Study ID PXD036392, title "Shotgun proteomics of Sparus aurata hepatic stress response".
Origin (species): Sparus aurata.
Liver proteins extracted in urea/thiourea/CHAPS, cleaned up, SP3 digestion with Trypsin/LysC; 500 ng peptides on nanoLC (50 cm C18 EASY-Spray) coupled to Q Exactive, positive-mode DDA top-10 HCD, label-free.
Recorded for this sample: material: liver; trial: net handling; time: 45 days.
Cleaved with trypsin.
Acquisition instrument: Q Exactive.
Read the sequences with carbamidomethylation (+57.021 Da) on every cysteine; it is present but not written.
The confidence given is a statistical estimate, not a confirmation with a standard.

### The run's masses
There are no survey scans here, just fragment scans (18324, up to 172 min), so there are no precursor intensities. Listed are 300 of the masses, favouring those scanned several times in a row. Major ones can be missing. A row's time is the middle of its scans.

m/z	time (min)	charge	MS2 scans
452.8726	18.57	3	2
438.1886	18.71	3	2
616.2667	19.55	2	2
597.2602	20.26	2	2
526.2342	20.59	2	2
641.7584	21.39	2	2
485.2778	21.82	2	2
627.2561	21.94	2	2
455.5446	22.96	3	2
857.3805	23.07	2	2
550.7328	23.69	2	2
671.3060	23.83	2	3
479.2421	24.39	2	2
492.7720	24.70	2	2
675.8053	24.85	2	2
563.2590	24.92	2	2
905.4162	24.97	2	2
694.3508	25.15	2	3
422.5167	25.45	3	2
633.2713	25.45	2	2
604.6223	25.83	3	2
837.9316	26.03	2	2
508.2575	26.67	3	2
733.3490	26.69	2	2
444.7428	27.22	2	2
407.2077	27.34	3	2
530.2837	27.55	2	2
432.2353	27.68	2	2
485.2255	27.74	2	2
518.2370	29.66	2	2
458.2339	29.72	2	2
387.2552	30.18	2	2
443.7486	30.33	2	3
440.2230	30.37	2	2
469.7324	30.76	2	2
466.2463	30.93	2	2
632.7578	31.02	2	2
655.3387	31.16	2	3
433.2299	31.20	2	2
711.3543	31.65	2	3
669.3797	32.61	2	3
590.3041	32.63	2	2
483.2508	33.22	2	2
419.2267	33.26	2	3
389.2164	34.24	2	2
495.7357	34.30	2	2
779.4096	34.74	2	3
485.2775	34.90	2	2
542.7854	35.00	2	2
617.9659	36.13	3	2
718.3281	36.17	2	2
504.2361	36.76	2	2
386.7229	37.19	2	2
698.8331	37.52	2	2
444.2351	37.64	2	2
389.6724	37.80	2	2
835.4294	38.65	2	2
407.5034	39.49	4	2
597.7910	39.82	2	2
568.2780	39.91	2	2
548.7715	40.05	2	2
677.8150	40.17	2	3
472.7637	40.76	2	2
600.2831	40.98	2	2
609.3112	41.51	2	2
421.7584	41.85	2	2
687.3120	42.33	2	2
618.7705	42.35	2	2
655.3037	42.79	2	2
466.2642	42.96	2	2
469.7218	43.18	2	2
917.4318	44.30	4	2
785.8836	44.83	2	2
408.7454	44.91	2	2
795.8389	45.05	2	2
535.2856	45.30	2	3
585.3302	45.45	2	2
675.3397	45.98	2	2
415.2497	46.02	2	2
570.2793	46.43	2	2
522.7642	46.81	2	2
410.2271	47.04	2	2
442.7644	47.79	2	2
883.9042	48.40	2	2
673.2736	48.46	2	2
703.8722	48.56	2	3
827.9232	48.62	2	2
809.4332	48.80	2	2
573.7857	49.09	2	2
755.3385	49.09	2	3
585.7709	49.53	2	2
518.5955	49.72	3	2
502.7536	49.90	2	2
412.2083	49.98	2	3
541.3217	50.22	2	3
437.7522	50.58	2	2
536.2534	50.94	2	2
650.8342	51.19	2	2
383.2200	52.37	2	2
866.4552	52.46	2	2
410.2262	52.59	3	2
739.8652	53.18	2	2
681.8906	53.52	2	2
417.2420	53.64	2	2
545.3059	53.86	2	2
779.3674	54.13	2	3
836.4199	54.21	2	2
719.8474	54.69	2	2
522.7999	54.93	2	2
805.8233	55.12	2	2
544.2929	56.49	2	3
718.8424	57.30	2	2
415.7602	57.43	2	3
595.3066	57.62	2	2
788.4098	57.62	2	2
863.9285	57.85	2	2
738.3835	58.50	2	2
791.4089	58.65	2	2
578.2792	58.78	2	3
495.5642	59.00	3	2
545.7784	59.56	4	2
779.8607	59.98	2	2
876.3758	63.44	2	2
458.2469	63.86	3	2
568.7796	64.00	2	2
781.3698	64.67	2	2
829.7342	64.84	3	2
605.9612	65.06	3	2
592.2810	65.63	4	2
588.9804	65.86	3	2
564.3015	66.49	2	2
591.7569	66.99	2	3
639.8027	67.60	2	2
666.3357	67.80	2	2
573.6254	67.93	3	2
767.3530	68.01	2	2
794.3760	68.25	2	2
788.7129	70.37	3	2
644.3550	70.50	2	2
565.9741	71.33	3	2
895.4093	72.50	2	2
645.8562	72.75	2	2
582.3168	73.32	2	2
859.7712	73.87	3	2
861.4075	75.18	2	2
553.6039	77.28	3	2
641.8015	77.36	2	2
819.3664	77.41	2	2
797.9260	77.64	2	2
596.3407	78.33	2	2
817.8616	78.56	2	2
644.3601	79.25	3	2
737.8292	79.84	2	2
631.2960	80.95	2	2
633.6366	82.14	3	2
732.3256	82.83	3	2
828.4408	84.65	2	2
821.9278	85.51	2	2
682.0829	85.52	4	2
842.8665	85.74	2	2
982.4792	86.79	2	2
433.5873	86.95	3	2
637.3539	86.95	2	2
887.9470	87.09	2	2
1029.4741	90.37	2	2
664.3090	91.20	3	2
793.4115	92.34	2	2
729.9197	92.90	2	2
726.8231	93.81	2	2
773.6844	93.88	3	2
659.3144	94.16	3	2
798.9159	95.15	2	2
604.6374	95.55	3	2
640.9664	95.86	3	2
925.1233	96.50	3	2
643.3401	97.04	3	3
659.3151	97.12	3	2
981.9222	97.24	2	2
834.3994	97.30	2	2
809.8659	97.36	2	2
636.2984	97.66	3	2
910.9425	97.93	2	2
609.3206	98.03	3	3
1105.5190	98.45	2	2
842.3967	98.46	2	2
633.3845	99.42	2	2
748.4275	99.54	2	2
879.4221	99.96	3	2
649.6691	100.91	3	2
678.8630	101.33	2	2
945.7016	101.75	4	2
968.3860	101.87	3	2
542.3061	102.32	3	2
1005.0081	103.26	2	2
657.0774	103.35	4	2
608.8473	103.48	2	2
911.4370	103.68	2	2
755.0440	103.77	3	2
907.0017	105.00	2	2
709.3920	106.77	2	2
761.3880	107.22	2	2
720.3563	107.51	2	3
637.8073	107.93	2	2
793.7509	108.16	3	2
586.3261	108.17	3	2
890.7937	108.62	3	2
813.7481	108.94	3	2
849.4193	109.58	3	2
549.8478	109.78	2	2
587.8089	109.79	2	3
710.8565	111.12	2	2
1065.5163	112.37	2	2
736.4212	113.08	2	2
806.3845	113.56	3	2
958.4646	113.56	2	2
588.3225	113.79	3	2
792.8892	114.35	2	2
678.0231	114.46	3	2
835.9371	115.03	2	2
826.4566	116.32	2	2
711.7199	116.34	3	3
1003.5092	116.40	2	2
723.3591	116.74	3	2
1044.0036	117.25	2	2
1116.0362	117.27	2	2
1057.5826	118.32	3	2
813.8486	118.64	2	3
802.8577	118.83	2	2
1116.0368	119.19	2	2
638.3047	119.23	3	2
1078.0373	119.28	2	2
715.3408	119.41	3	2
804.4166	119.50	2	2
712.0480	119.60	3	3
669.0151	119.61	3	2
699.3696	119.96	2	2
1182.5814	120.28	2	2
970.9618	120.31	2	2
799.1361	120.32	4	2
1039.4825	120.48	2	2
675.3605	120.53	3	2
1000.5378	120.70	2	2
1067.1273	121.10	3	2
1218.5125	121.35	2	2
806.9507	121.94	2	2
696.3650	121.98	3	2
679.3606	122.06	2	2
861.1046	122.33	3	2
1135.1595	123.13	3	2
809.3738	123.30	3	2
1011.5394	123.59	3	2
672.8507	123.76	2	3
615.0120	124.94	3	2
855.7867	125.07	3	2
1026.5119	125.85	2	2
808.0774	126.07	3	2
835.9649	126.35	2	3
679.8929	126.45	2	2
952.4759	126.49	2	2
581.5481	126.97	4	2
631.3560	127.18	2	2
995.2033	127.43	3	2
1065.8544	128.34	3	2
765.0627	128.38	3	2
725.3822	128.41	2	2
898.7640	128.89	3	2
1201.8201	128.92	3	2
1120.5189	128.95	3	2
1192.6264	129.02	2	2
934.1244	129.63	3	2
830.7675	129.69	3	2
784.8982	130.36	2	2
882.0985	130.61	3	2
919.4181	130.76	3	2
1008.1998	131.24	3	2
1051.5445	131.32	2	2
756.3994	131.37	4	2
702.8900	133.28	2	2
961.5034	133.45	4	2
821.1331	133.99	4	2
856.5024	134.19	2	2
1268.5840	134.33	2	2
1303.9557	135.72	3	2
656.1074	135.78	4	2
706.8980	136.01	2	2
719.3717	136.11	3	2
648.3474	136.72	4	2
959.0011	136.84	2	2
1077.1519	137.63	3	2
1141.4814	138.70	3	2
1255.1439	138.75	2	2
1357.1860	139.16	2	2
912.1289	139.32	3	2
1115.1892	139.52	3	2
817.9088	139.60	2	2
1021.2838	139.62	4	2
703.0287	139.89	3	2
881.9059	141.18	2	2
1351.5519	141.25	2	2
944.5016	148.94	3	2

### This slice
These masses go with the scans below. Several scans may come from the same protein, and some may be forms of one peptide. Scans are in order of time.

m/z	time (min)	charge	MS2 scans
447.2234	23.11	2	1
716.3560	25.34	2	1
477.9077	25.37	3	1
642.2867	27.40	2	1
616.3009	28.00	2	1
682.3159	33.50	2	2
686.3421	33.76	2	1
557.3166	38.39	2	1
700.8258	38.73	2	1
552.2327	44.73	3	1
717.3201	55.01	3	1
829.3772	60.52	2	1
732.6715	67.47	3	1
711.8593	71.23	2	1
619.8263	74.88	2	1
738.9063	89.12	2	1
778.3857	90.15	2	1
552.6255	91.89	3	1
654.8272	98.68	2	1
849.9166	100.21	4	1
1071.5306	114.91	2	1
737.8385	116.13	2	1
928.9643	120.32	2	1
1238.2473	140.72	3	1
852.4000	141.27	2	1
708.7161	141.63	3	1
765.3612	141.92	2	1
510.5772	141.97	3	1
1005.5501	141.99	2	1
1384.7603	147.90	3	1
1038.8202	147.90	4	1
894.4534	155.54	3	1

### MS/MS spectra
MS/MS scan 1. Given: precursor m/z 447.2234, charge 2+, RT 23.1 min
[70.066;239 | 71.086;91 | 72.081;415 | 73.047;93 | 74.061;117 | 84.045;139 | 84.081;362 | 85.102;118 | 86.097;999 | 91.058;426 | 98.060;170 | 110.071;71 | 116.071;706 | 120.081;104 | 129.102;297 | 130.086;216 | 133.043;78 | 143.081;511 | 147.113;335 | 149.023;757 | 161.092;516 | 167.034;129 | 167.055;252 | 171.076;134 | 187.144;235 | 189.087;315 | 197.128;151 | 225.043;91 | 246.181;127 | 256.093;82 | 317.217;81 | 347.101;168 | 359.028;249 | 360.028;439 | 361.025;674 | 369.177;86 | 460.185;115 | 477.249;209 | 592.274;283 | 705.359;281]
Call: STLDCAVK, probability 0.99
From: Solute carrier family 25 member 1 (SLC25A1, A0A671TWE9)
Fragment assignments: {"imm. L/I": 86.097, "a2": 161.092, "imm. V": 72.081, "imm. K-NH3": 84.081, "y1": 147.113, "b2": 189.087, "y1-H2O": 129.102, "y5": 592.274, "y6": 705.359, "y1-NH3": 130.086, "y4": 477.249, "int DCA": 347.101, "b2-H2O": 171.076, "y2": 246.181, "imm. T": 74.061, "int LDCA": 460.185, "y3": 317.217, "imm. C(cam)": 133.043}

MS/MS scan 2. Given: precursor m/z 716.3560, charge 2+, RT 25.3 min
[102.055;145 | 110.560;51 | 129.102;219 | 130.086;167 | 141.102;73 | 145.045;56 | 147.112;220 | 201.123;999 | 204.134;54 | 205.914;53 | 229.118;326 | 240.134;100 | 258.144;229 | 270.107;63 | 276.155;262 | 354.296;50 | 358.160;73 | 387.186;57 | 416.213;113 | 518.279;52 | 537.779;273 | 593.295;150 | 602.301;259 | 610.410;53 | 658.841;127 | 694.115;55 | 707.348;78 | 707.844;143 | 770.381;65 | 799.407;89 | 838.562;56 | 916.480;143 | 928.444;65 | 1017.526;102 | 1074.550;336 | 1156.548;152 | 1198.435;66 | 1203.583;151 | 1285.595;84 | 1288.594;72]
Call: DLEGTNQRLEEK, probability 0.99
From: Myosin-9 (MYH9, A0A671YF98)
Fragment assignments: {"a2": 201.123, "y9": 1074.550, "b2": 229.118, "y9++": 537.779, "y2": 276.155, "y10++": 602.301, "y2-H2O": 258.144, "y1": 147.112, "y1-H2O": 129.102, "y1-NH3": 130.086, "b10": 1156.548, "y10": 1203.583, "y10-H2O++": 593.295, "imm. E": 102.055, "precursor-NH3++": 707.844, "y7": 916.480, "y11++": 658.841, "y8": 1017.526, "b11": 1285.595, "precursor-H2O++": 707.348, "b3": 358.160, "y3-H2O": 387.186, "y4": 518.279}

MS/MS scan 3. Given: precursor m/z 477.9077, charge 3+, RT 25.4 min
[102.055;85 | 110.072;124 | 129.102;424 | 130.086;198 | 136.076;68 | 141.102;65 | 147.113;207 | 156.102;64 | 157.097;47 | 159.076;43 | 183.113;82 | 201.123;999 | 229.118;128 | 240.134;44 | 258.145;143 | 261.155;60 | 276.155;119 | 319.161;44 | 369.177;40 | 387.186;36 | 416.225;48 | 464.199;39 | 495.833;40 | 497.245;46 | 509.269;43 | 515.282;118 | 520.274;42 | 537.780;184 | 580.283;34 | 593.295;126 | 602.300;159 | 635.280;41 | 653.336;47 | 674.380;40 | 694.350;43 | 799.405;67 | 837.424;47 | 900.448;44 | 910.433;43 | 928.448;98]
The same neutral mass as scan 2, at another charge and at about the same time. Shared peaks include that scan's b2, y1, y2, y9++ and y10++.
Call: DLEGTNQRLEEK, probability 0.99
From: Myosin-9 (MYH9, A0A671YF98)
Fragment assignments: {"a2": 201.123, "y1-H2O": 129.102, "y1": 147.113, "y1-NH3": 130.086, "y9++": 537.780, "y10++": 602.300, "y2-H2O": 258.145, "b2": 229.118, "y10-H2O++": 593.295, "y2": 276.155, "imm. E": 102.055, "int GT": 159.076, "y8++": 509.269, "y5": 674.380, "y3-H2O": 387.186}

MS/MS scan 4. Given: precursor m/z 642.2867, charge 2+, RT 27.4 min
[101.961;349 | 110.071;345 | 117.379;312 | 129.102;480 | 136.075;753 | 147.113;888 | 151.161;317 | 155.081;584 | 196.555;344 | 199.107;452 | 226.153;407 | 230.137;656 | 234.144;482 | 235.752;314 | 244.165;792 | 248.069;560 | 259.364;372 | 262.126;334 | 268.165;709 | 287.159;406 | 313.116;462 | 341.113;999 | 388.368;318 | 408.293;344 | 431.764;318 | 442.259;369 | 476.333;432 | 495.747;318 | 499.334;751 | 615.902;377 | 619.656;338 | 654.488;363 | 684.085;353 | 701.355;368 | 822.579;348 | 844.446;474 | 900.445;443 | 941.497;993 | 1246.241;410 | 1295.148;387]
Call: none found

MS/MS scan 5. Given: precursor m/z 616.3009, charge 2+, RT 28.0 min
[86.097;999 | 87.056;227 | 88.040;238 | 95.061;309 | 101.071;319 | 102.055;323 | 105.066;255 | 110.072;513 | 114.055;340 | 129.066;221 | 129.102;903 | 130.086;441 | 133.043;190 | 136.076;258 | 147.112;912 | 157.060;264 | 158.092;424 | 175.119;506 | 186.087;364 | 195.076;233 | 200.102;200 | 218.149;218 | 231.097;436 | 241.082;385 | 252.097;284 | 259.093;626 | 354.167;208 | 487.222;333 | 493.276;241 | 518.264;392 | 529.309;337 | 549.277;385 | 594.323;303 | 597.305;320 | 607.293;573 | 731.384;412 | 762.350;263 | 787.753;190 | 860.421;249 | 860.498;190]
Call: EELEHTFQAK, probability 0.99
From: Lamin B2 (LMNB2, A0A671Y0Q6)
Fragment assignments: {"imm. L/I": 86.097, "y1": 147.112, "y1-H2O": 129.102, "b2": 259.093, "precursor-H2O++": 607.293, "imm. H": 110.072, "y1-NH3": 130.086, "a2": 231.097, "y6": 731.384, "b2-H2O": 241.082, "a1": 102.055, "imm. Q": 101.071, "y5": 594.323, "y7": 860.421, "y4": 493.276, "y2": 218.149, "b3-H2O": 354.167, "int QA": 200.102}

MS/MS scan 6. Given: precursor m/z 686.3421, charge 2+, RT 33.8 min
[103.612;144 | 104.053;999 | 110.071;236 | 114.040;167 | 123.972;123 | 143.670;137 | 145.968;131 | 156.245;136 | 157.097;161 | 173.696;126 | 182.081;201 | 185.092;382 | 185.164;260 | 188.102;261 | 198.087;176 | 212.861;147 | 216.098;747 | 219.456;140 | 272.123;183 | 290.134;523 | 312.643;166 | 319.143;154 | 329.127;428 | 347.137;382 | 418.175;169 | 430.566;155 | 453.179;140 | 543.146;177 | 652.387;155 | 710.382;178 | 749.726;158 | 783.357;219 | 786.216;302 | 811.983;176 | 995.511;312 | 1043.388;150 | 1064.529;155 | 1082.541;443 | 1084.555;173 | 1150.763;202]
Call: LVPREDVADSPSS, probability 0.90
From: unspecific monooxygenase (LOC115585601, A0A671VU17)
Fragment assignments: {"y3": 290.134, "b10": 1082.541, "b9": 995.511, "a2": 185.164, "y3-H2O": 272.123, "b6": 710.382, "b10-H2O": 1064.529}

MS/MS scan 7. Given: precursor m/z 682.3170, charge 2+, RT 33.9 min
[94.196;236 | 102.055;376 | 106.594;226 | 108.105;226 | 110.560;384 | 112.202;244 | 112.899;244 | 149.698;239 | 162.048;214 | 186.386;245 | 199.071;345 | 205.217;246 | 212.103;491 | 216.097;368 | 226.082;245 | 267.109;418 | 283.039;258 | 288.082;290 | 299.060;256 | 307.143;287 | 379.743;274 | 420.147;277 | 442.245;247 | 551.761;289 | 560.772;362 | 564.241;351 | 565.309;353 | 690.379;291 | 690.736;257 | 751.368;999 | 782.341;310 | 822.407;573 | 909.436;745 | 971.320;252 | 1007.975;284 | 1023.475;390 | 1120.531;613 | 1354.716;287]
Call: NEPNSAGELNYR, probability 0.99
From: Putative hydroxypyruvate isomerase (HYI, A0A671X8A8)
Fragment assignments: {"y6": 751.368, "y8": 909.436, "y10": 1120.531, "y7": 822.407, "y9": 1023.475, "imm. E": 102.055, "a2": 216.097, "y10++": 560.772, "y4": 565.309, "y10-H2O++": 551.761, "b2-H2O": 226.082}

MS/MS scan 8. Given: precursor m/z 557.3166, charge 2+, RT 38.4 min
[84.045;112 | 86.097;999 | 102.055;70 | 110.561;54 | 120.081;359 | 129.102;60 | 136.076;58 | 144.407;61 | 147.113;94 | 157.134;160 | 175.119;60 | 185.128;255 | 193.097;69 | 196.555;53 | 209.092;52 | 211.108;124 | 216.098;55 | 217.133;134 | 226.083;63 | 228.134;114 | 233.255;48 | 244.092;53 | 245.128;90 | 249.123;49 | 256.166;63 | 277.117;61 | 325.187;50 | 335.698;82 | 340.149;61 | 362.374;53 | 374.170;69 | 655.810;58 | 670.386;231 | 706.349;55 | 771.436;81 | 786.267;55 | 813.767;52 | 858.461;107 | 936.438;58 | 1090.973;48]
Call: LAASTPLSPTR, probability 0.99
From: Lamin B2 (LMNB2, A0A671Y0Q6)
Fragment assignments: {"imm. L/I": 86.097, "b2": 185.128, "y6": 670.386, "a2": 157.134, "y8": 858.461, "y6++": 335.698, "y7": 771.436, "b3": 256.166, "y1": 175.119, "b4-H2O": 325.187}

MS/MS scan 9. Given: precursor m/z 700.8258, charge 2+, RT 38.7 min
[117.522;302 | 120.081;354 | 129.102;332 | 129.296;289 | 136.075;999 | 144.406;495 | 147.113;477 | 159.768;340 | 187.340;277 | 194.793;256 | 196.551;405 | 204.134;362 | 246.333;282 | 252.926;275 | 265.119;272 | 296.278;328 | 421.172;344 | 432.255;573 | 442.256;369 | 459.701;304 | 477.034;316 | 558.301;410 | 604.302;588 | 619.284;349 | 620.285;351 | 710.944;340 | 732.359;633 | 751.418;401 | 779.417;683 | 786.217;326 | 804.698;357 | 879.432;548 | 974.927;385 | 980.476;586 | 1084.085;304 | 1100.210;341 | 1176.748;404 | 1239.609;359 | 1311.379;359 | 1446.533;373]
Call: YEQTFQGDASVR, probability 0.99
From: LDL receptor related protein 1 (LRP1, A0A671UT85)
Fragment assignments: {"imm. Y": 136.075, "y7": 732.359, "y6": 604.302, "y9": 980.476, "y4": 432.255, "y8": 879.432, "imm. F": 120.081, "y11++": 619.284, "b3": 421.172, "a2": 265.119}

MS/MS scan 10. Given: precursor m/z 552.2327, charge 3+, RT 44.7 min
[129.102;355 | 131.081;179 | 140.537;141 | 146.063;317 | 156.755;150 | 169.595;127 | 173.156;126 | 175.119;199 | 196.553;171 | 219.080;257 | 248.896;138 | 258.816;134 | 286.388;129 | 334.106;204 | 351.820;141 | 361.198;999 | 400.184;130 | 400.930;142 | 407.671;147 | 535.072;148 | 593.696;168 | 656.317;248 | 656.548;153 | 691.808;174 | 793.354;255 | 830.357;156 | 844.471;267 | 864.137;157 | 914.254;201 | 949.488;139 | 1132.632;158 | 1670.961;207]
Call: MSDMGPDKTDTDWR, probability 0.90
From: Eukaryotic translation initiation factor 4B (EIF4B, A0A671XHA2)
Fragment assignments: {"y2": 361.198, "b2": 219.080, "y6": 793.354, "b3": 334.106, "y1": 175.119}

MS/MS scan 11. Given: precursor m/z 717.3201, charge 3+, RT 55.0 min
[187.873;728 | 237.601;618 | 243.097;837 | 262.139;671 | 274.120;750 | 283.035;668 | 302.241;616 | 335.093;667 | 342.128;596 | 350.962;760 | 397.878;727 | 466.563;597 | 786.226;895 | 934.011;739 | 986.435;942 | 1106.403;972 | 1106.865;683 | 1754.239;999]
Call: LCQCPTQYIGHQCELDK, probability 0.60
From: LDL receptor related protein 1 (LRP1, A0A671UT85), if the peptide is right
Fragment assignments: {"y8": 986.435, "b2": 274.120, "y2": 262.139}

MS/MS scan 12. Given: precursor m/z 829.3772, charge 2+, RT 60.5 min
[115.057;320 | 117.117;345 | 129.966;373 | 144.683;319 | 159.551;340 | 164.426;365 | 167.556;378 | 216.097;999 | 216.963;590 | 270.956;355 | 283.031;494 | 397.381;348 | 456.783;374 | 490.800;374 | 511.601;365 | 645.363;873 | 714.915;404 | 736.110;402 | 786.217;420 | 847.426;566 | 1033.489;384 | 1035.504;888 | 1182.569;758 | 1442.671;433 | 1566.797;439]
Call: SQMEFSTSDGQATLR, probability 0.90
From: Vitellogenin domain-containing protein (pum2, A0A671W5P2)
Fragment assignments: {"b2": 216.097, "y10": 1035.504, "y6": 645.363, "y11": 1182.569, "y8": 847.426, "y13": 1442.671}

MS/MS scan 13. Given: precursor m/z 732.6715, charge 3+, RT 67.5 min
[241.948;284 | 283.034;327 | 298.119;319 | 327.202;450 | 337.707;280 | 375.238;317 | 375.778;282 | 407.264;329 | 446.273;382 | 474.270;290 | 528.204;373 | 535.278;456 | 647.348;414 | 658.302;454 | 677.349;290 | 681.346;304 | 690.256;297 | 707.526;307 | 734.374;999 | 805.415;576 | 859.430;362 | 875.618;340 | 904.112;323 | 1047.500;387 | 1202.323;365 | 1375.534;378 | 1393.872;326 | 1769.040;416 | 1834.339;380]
Call: VGCFALSEPGNGSDAGAASTTAR, probability 0.60
From: Short-chain specific acyl-CoA dehydrogenase, mitochondrial (ACADS, A0A671XPE7), if the peptide is right
Fragment assignments: {"y8": 734.374, "y9": 805.415, "y5": 535.278, "y15-NH3++": 658.302, "int PGNGSD": 528.204, "y7": 677.349}

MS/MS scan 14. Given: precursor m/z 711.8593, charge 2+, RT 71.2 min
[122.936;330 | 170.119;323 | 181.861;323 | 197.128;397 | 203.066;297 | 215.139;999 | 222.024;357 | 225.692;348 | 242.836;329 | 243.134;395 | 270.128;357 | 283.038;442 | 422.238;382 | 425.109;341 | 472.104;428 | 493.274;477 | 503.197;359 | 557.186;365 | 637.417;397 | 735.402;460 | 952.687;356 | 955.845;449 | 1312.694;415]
Call: ELTSEQLEAFQK, probability 0.90
From: Isoleucine--tRNA ligase, cytoplasmic (IARS1, A0A671U5C9)
Fragment assignments: {"a2": 215.139, "y4": 493.274, "y6": 735.402, "b2": 243.134, "y3": 422.238}

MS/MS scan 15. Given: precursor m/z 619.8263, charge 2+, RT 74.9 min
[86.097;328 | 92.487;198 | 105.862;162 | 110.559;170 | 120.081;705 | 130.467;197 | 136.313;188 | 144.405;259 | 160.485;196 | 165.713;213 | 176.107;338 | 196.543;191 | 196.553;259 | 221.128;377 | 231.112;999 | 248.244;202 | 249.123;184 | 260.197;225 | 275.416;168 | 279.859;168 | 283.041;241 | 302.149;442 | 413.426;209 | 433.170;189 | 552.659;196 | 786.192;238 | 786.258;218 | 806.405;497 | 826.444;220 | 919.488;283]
Call: FTAIAVTCDIK, probability 0.90
From: Cytidine deaminase (zgc:103586, A0A671UIU3)
Fragment assignments: {"b2-H2O": 231.112, "imm. F": 120.081, "y7": 806.405, "b3-H2O": 302.149, "a2": 221.128, "imm. L/I": 86.097, "y8": 919.488, "y2": 260.197, "b2": 249.123}

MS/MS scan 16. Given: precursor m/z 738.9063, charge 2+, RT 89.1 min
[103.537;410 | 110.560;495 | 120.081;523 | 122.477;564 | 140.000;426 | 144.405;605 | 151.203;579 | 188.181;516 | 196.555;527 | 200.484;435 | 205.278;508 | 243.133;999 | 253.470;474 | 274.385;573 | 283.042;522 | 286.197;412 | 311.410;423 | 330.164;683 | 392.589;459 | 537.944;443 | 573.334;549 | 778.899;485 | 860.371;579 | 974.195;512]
Call: IESLGYQLNALQK, probability 0.90
From: Lamin B2 (LMNB2, A0A671Y0Q6)
Fragment assignments: {"b2": 243.133, "b3": 330.164, "y5": 573.334}

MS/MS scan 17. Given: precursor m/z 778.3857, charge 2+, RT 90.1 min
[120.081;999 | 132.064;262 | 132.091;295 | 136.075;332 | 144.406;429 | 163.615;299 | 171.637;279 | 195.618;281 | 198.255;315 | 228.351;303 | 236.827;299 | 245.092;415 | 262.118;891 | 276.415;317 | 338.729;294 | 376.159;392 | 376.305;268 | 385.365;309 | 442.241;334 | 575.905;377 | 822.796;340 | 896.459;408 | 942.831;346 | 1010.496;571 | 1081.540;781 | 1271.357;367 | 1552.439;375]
Call: FNNVANFNSPYLR, probability 0.90
From: Vitellogenin domain-containing protein (pum2, A0A671W5P2)
Fragment assignments: {"imm. F": 120.081, "b2": 262.118, "y9": 1081.540, "y8": 1010.496, "b2-NH3": 245.092, "y7": 896.459, "b3": 376.159, "imm. Y": 136.075}

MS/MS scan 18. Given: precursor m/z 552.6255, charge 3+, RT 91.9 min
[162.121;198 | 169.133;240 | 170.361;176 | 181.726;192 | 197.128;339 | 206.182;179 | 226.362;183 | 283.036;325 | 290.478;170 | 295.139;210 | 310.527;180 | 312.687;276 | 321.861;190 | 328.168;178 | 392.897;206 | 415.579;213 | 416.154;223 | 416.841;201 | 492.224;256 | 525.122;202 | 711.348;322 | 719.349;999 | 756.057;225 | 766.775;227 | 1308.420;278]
Call: PVMPNTALIGGINCAK, probability 0.90
From: UDP-glucuronosyltransferase (UGT1A1, A0A671XNX3)
Fragment assignments: {"y7": 719.349, "b2": 197.128, "b7": 711.348, "y4": 492.224, "a2": 169.133, "b3": 328.168}

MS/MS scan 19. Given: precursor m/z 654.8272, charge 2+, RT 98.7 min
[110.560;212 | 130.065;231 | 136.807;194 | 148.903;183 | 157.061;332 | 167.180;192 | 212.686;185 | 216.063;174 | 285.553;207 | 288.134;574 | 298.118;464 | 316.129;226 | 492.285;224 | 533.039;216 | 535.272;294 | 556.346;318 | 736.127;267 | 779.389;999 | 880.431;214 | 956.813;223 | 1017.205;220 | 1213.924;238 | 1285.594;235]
Call: EWITPFTTGEK, probability 0.90
From: Short-chain specific acyl-CoA dehydrogenase, mitochondrial (ACADS, A0A671XPE7)
Fragment assignments: {"y7": 779.389, "a2": 288.134, "b2-H2O": 298.118, "y5": 535.272, "b2": 316.129, "y8": 880.431}

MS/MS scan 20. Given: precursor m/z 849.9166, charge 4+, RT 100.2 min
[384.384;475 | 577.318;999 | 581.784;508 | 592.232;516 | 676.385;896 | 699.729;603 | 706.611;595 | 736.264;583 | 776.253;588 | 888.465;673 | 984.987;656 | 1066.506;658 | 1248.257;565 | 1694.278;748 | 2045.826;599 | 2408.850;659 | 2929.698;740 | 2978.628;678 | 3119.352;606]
Call: YTGQINAATPFTYPVPVRDDGNMPDVPAHPR, probability 0.60
From: NADH dehydrogenase [ubiquinone] 1 alpha subcomplex subunit 3 (NDUFA3, A0A2D1CHE3), if the peptide is right
Fragment assignments: {"y5": 577.318, "y6": 676.385, "y8": 888.465, "y19++": 1066.506, "y18++": 984.987}

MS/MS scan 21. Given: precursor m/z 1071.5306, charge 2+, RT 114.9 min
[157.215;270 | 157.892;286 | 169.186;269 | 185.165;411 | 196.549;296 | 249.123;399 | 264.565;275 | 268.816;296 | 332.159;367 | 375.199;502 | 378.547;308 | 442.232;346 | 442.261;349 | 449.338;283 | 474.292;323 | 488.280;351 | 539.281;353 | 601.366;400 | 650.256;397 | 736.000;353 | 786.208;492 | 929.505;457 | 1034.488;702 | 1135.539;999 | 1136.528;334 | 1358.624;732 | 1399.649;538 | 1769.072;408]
Call: LVTFTSMQVTGCESLLNNK, probability 0.90
From: UDP-glucuronosyltransferase (UGT1A1, A0A671XNX3)
Fragment assignments: {"y10": 1135.539, "y9": 1034.488, "y3": 375.199, "a2": 185.165, "y5": 601.366, "y4": 488.280}

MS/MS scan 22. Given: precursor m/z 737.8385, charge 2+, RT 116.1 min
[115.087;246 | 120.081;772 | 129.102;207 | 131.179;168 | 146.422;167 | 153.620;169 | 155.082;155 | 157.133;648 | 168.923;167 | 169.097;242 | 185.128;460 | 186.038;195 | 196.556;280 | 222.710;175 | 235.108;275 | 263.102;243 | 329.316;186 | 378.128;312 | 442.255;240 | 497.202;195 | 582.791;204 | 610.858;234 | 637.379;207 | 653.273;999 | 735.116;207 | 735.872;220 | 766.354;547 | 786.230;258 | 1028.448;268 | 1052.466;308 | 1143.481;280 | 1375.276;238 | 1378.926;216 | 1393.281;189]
Call: IAFDDFISCCVK, probability 0.90
From: Sorcin-like (sri, A0A671VHP1)
Fragment assignments: {"y5": 653.273, "imm. F": 120.081, "a2": 157.133, "y6": 766.354, "b2": 185.128, "int FDD": 378.128, "y9": 1143.481, "int FD-CO": 235.108, "y8": 1028.448, "int FD": 263.102, "y1-H2O": 129.102}

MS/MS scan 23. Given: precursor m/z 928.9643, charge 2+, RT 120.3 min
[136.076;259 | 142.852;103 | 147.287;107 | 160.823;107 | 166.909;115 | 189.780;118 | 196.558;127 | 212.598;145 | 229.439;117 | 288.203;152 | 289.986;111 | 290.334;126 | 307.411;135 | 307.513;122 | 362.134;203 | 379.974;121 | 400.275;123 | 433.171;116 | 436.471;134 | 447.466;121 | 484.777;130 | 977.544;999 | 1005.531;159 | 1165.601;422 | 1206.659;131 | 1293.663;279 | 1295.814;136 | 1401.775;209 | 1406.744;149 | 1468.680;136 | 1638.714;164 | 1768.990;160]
Call: ESYALQGMPFTTGVISR, probability 0.90
From: Fatty acid amide hydrolase 2b (faah2b, A0A671UG04)
Fragment assignments: {"y9": 977.544, "y11": 1165.601, "y12": 1293.663, "imm. Y": 136.076, "b3-H2O": 362.134, "y13": 1406.744, "b4-H2O": 433.171}

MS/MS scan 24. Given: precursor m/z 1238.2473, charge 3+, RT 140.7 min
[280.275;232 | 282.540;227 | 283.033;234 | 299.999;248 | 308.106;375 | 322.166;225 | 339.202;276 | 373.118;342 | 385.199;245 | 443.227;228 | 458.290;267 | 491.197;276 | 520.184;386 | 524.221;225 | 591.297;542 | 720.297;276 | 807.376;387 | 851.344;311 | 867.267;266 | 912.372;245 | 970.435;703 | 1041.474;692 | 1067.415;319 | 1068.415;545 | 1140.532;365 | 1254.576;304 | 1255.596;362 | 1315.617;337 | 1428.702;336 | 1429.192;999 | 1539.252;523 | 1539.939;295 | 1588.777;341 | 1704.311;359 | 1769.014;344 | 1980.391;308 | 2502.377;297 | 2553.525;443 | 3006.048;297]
Call: FCETVGYPCLVRPSYVLSGAAMNVAYTDSDLEK, probability 0.90
From: Multifunctional protein CAD (CAD, A0A671UBA5)
Fragment assignments: {"y26++ isotope": 1429.192, "y8": 970.435, "y9": 1041.474, "y5": 591.297, "y7": 807.376, "b4-H2O": 520.184, "b2": 308.106, "y10": 1140.532, "y26++": 1428.702, "y11": 1254.576}

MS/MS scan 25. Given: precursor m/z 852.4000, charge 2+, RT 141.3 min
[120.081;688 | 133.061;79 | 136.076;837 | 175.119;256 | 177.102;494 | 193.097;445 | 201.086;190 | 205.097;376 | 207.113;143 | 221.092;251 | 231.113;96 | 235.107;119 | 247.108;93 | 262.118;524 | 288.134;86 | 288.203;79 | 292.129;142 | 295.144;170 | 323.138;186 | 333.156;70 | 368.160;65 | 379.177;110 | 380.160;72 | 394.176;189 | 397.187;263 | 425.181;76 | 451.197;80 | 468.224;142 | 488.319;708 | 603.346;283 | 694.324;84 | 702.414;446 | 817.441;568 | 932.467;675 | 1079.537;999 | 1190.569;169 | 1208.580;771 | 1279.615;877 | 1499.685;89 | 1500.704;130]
Call: GFGYAEFDDVDSLLR, probability 0.99
From: Eukaryotic translation initiation factor 4B (EIF4B, A0A671XHA2)
Fragment assignments: {"y9": 1079.537, "y11": 1279.615, "imm. Y": 136.076, "y10": 1208.580, "y4": 488.319, "imm. F": 120.081, "y8": 932.467, "y7": 817.441, "b3": 262.118, "a2": 177.102, "y6": 702.414, "int GY-CO": 193.097, "b2": 205.097, "y5": 603.346, "a4": 397.187, "y1": 175.119, "int GY": 221.092, "int AE": 201.086, "y10-H2O": 1190.569, "int YA-CO": 207.113, "int GYA": 292.129, "int YA": 235.107, "y2": 288.203, "b4": 425.181, "int FGY": 368.160}

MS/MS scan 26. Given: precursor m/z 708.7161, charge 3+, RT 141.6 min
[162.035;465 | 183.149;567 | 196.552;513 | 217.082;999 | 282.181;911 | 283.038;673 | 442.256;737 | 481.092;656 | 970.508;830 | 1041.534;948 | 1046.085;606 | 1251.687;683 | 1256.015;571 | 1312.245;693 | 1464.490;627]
Call: ETSLSELLPLAFSPAHLGKN, probability 0.60
From: Cytidine deaminase (zgc:103586, A0A671UIU3), if the peptide is right
Fragment assignments: {"y10": 1041.534, "int PLA": 282.181, "b9": 970.508, "y12": 1251.687}

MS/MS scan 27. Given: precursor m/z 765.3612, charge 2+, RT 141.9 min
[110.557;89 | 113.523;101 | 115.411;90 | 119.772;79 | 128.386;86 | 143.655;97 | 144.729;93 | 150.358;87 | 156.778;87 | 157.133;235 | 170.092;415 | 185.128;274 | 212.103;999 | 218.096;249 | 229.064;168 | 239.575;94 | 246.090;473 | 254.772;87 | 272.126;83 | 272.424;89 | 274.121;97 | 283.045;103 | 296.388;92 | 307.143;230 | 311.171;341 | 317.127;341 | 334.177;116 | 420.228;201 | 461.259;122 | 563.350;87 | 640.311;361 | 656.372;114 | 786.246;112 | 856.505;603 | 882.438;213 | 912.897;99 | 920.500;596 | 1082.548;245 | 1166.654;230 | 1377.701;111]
Call: NMAMSLLEGYLCK, probability 0.99
From: UDP-glucuronosyltransferase (UGT1A1, A0A671XNX3)
Fragment assignments: {"b2": 246.090, "y5": 640.311, "b3": 317.127, "a2": 218.096, "y9": 1082.548, "y2": 307.143, "y7": 882.438, "y3": 420.228, "b2-NH3": 229.064, "int GYL": 334.177}

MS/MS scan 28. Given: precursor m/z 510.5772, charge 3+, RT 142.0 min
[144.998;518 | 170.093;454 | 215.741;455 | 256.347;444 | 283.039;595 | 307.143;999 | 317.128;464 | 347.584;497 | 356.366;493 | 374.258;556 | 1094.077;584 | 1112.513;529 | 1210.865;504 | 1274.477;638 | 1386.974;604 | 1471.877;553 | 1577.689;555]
Call: NMAMSLLEGYLCK, probability 0.60
From: UDP-glucuronosyltransferase (UGT1A1, A0A671XNX3), if the peptide is right
Fragment assignments: {"y2": 307.143, "b3": 317.128}

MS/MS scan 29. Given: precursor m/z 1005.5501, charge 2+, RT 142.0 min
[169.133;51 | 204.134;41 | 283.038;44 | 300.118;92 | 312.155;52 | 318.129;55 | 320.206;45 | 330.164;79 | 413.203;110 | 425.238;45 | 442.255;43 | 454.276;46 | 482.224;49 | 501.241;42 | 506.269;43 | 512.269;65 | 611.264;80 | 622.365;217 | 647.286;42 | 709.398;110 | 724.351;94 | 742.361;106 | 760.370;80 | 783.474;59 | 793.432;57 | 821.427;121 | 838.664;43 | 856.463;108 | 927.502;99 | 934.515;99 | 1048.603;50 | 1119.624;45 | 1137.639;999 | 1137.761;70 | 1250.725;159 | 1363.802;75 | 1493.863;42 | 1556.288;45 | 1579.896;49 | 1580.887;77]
Call: ETSLSELLPLAFSPAHLGK, probability 0.99
From: Cytidine deaminase (zgc:103586, A0A671UIU3)
Fragment assignments: {"y11": 1137.639, "y6": 622.365, "y12": 1250.725, "y7": 709.398, "b4-H2O": 413.203, "y8": 856.463, "b7-H2O": 742.361, "y9": 927.502, "b3-H2O": 300.118, "b7": 760.370, "int LSE": 330.164, "y13": 1363.802, "b3": 318.129, "int LSE-H2O": 312.155, "y4": 454.276, "y11-H2O": 1119.624, "b6": 647.286, "y2": 204.134}

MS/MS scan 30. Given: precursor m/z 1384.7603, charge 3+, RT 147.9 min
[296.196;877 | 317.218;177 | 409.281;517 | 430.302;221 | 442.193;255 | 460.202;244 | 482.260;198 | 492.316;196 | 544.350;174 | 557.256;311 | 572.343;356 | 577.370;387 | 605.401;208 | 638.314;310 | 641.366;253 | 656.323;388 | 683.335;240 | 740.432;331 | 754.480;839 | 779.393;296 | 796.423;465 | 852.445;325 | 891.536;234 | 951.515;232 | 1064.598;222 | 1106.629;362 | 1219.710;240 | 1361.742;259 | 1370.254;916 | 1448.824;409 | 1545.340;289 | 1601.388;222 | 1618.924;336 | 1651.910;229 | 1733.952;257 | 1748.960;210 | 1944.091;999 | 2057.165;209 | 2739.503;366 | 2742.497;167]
Call: VADSSPVPVVLYSVPANTGLELPLDAVTQLSQHPNILGLK, probability 0.90
From: 4-hydroxy-2-oxoglutarate aldolase, mitochondrial (HOGA1, A0A671WT36)
Fragment assignments: {"y18": 1944.091, "y26++": 1370.254, "int VPV": 296.196, "y7": 754.480, "int PVVL": 409.281, "y13": 1448.824, "b7": 656.323, "y26": 2739.503, "y10": 1106.629, "int PVVLY": 572.343, "y15": 1618.924, "b9": 852.445, "b6": 557.256, "b7-H2O": 638.314, "y26-NH3++": 1361.742, "y16": 1733.952, "b5-H2O": 442.193, "b5": 460.202, "y11": 1219.710, "y8": 891.536, "b10": 951.515, "y30++": 1601.388, "b11": 1064.598, "y4": 430.302, "y33++": 1748.960, "y19": 2057.165, "int PVPVVL": 605.401, "int PVPVV": 492.316, "y3": 317.218}

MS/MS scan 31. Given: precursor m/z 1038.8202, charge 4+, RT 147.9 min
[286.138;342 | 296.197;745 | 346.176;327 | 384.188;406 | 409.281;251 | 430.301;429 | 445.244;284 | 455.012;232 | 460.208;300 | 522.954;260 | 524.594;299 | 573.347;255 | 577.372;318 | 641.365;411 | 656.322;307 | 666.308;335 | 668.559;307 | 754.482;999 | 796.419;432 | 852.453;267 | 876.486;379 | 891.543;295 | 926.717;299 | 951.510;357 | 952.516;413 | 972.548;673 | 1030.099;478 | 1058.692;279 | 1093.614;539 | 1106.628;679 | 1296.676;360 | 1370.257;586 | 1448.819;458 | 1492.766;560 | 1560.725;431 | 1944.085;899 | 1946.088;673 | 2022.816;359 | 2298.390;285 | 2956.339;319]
The same neutral mass as scan 30, at another charge and at about the same time. The peaks in common include scan 30's b10, y4, y7, y8, y10, y13, y18 and y26++.
Call: VADSSPVPVVLYSVPANTGLELPLDAVTQLSQHPNILGLK, probability 0.90
From: 4-hydroxy-2-oxoglutarate aldolase, mitochondrial (HOGA1, A0A671WT36)
Fragment assignments: {"y7": 754.482, "y18": 1944.085, "int VPV": 296.197, "y10": 1106.628, "y18++": 972.548, "y26++": 1370.257, "y20++": 1093.614, "y13": 1448.819, "y4": 430.301, "b10 isotope": 952.516, "int PANT": 384.188, "b13-H2O": 1296.676, "b10": 951.510, "b3": 286.138, "b7": 656.322, "b5": 460.208, "y8": 891.543, "b9": 852.453, "int PVVL": 409.281}

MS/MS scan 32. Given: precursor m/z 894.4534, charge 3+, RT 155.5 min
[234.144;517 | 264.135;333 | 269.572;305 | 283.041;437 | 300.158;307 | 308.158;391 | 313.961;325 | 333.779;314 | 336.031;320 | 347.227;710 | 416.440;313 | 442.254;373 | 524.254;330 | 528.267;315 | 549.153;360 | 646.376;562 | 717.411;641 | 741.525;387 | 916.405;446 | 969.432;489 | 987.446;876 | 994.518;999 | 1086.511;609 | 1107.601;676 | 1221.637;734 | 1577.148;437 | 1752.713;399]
Call: QAVVEEMEAVFVQNLNYAADILSK, probability 0.90
From: Putative hydroxypyruvate isomerase (HYI, A0A671X8A8)
Fragment assignments: {"y9": 994.518, "b9": 987.446, "y11": 1221.637, "y3": 347.227, "y10": 1107.601, "y7": 717.411, "b10": 1086.511, "y6": 646.376, "y2": 234.144, "b9-H2O": 969.432, "b8": 916.405}

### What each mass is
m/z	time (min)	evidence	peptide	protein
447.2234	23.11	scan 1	STLDCAVK	SLC25A1
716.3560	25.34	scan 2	DLEGTNQRLEEK	MYH9
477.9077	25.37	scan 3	DLEGTNQRLEEK	MYH9
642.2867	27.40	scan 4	unknown	-
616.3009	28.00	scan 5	EELEHTFQAK	LMNB2
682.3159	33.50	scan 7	NEPNSAGELNYR	HYI
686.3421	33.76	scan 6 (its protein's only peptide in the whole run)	LVPREDVADSPSS	unspecific monooxygenase (A0A671VU17) (rests on one peptide)
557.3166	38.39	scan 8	LAASTPLSPTR	LMNB2
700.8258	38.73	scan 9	YEQTFQGDASVR	LRP1
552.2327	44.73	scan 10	MSDMGPDKTDTDWR	EIF4B
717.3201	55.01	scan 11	LCQCPTQYIGHQCELDK (uncertain)	LRP1, if the peptide is right
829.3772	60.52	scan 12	SQMEFSTSDGQATLR	pum2
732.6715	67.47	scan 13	VGCFALSEPGNGSDAGAASTTAR (uncertain)	ACADS, if the peptide is right
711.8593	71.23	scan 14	ELTSEQLEAFQK	IARS1
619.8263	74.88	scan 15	FTAIAVTCDIK	Cytidine deaminase (A0A671UIU3)
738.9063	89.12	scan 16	IESLGYQLNALQK	LMNB2
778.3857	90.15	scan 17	FNNVANFNSPYLR	pum2
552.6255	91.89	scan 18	PVMPNTALIGGINCAK	UGT1A1
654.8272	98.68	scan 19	EWITPFTTGEK	ACADS
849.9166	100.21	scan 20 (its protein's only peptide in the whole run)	YTGQINAATPFTYPVPVRDDGNMPDVPAHPR (uncertain)	NDUFA3, if the peptide is right (rests on one peptide)
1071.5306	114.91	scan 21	LVTFTSMQVTGCESLLNNK	UGT1A1
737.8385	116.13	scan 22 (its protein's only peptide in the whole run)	IAFDDFISCCVK	sri (rests on one peptide)
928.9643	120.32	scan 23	ESYALQGMPFTTGVISR	faah2b
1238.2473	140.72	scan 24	FCETVGYPCLVRPSYVLSGAAMNVAYTDSDLEK	CAD
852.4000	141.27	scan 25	GFGYAEFDDVDSLLR	EIF4B
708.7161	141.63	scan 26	ETSLSELLPLAFSPAHLGKN (uncertain)	Cytidine deaminase (A0A671UIU3), if the peptide is right
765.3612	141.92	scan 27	NMAMSLLEGYLCK	UGT1A1
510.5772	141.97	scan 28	NMAMSLLEGYLCK (uncertain)	UGT1A1, if the peptide is right
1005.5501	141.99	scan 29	ETSLSELLPLAFSPAHLGK	Cytidine deaminase (A0A671UIU3)
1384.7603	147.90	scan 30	VADSSPVPVVLYSVPANTGLELPLDAVTQLSQHPNILGLK	HOGA1
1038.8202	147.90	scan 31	VADSSPVPVVLYSVPANTGLELPLDAVTQLSQHPNILGLK	HOGA1
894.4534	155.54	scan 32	QAVVEEMEAVFVQNLNYAADILSK	HYI

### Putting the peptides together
- Scans 5, 8 and 16: 3 peptides of Lamin B2 (LMNB2, A0A671Y0Q6). These scans cover residues 13-23, 259-268 and 297-309 of its 574 residues.
- Scans 7 and 32: 2 peptides of Putative hydroxypyruvate isomerase (HYI, A0A671X8A8). These scans cover residues 119-142 and 194-205 of its 245 residues.
- Scans 10 and 25: 2 peptides of Eukaryotic translation initiation factor 4B (EIF4B, A0A671XHA2). These scans cover residues 140-154 and 193-206 of its 647 residues.
- Scans 12 and 17: 2 peptides of Vitellogenin domain-containing protein (pum2, A0A671W5P2). These scans cover residues 1476-1490 and 1709-1721 of its 3065 residues.
- Scans 15 and 29: 2 peptides of Cytidine deaminase (zgc:103586, A0A671UIU3). These scans cover residues 72-82 and 116-134 of its 135 residues. Scan 26 may belong here too.
- Scans 18, 21 and 27: 3 peptides of UDP-glucuronosyltransferase (UGT1A1, A0A671XNX3). These scans cover residues 115-133, 211-223 and 266-281 of its 528 residues. Scan 28 may belong here too.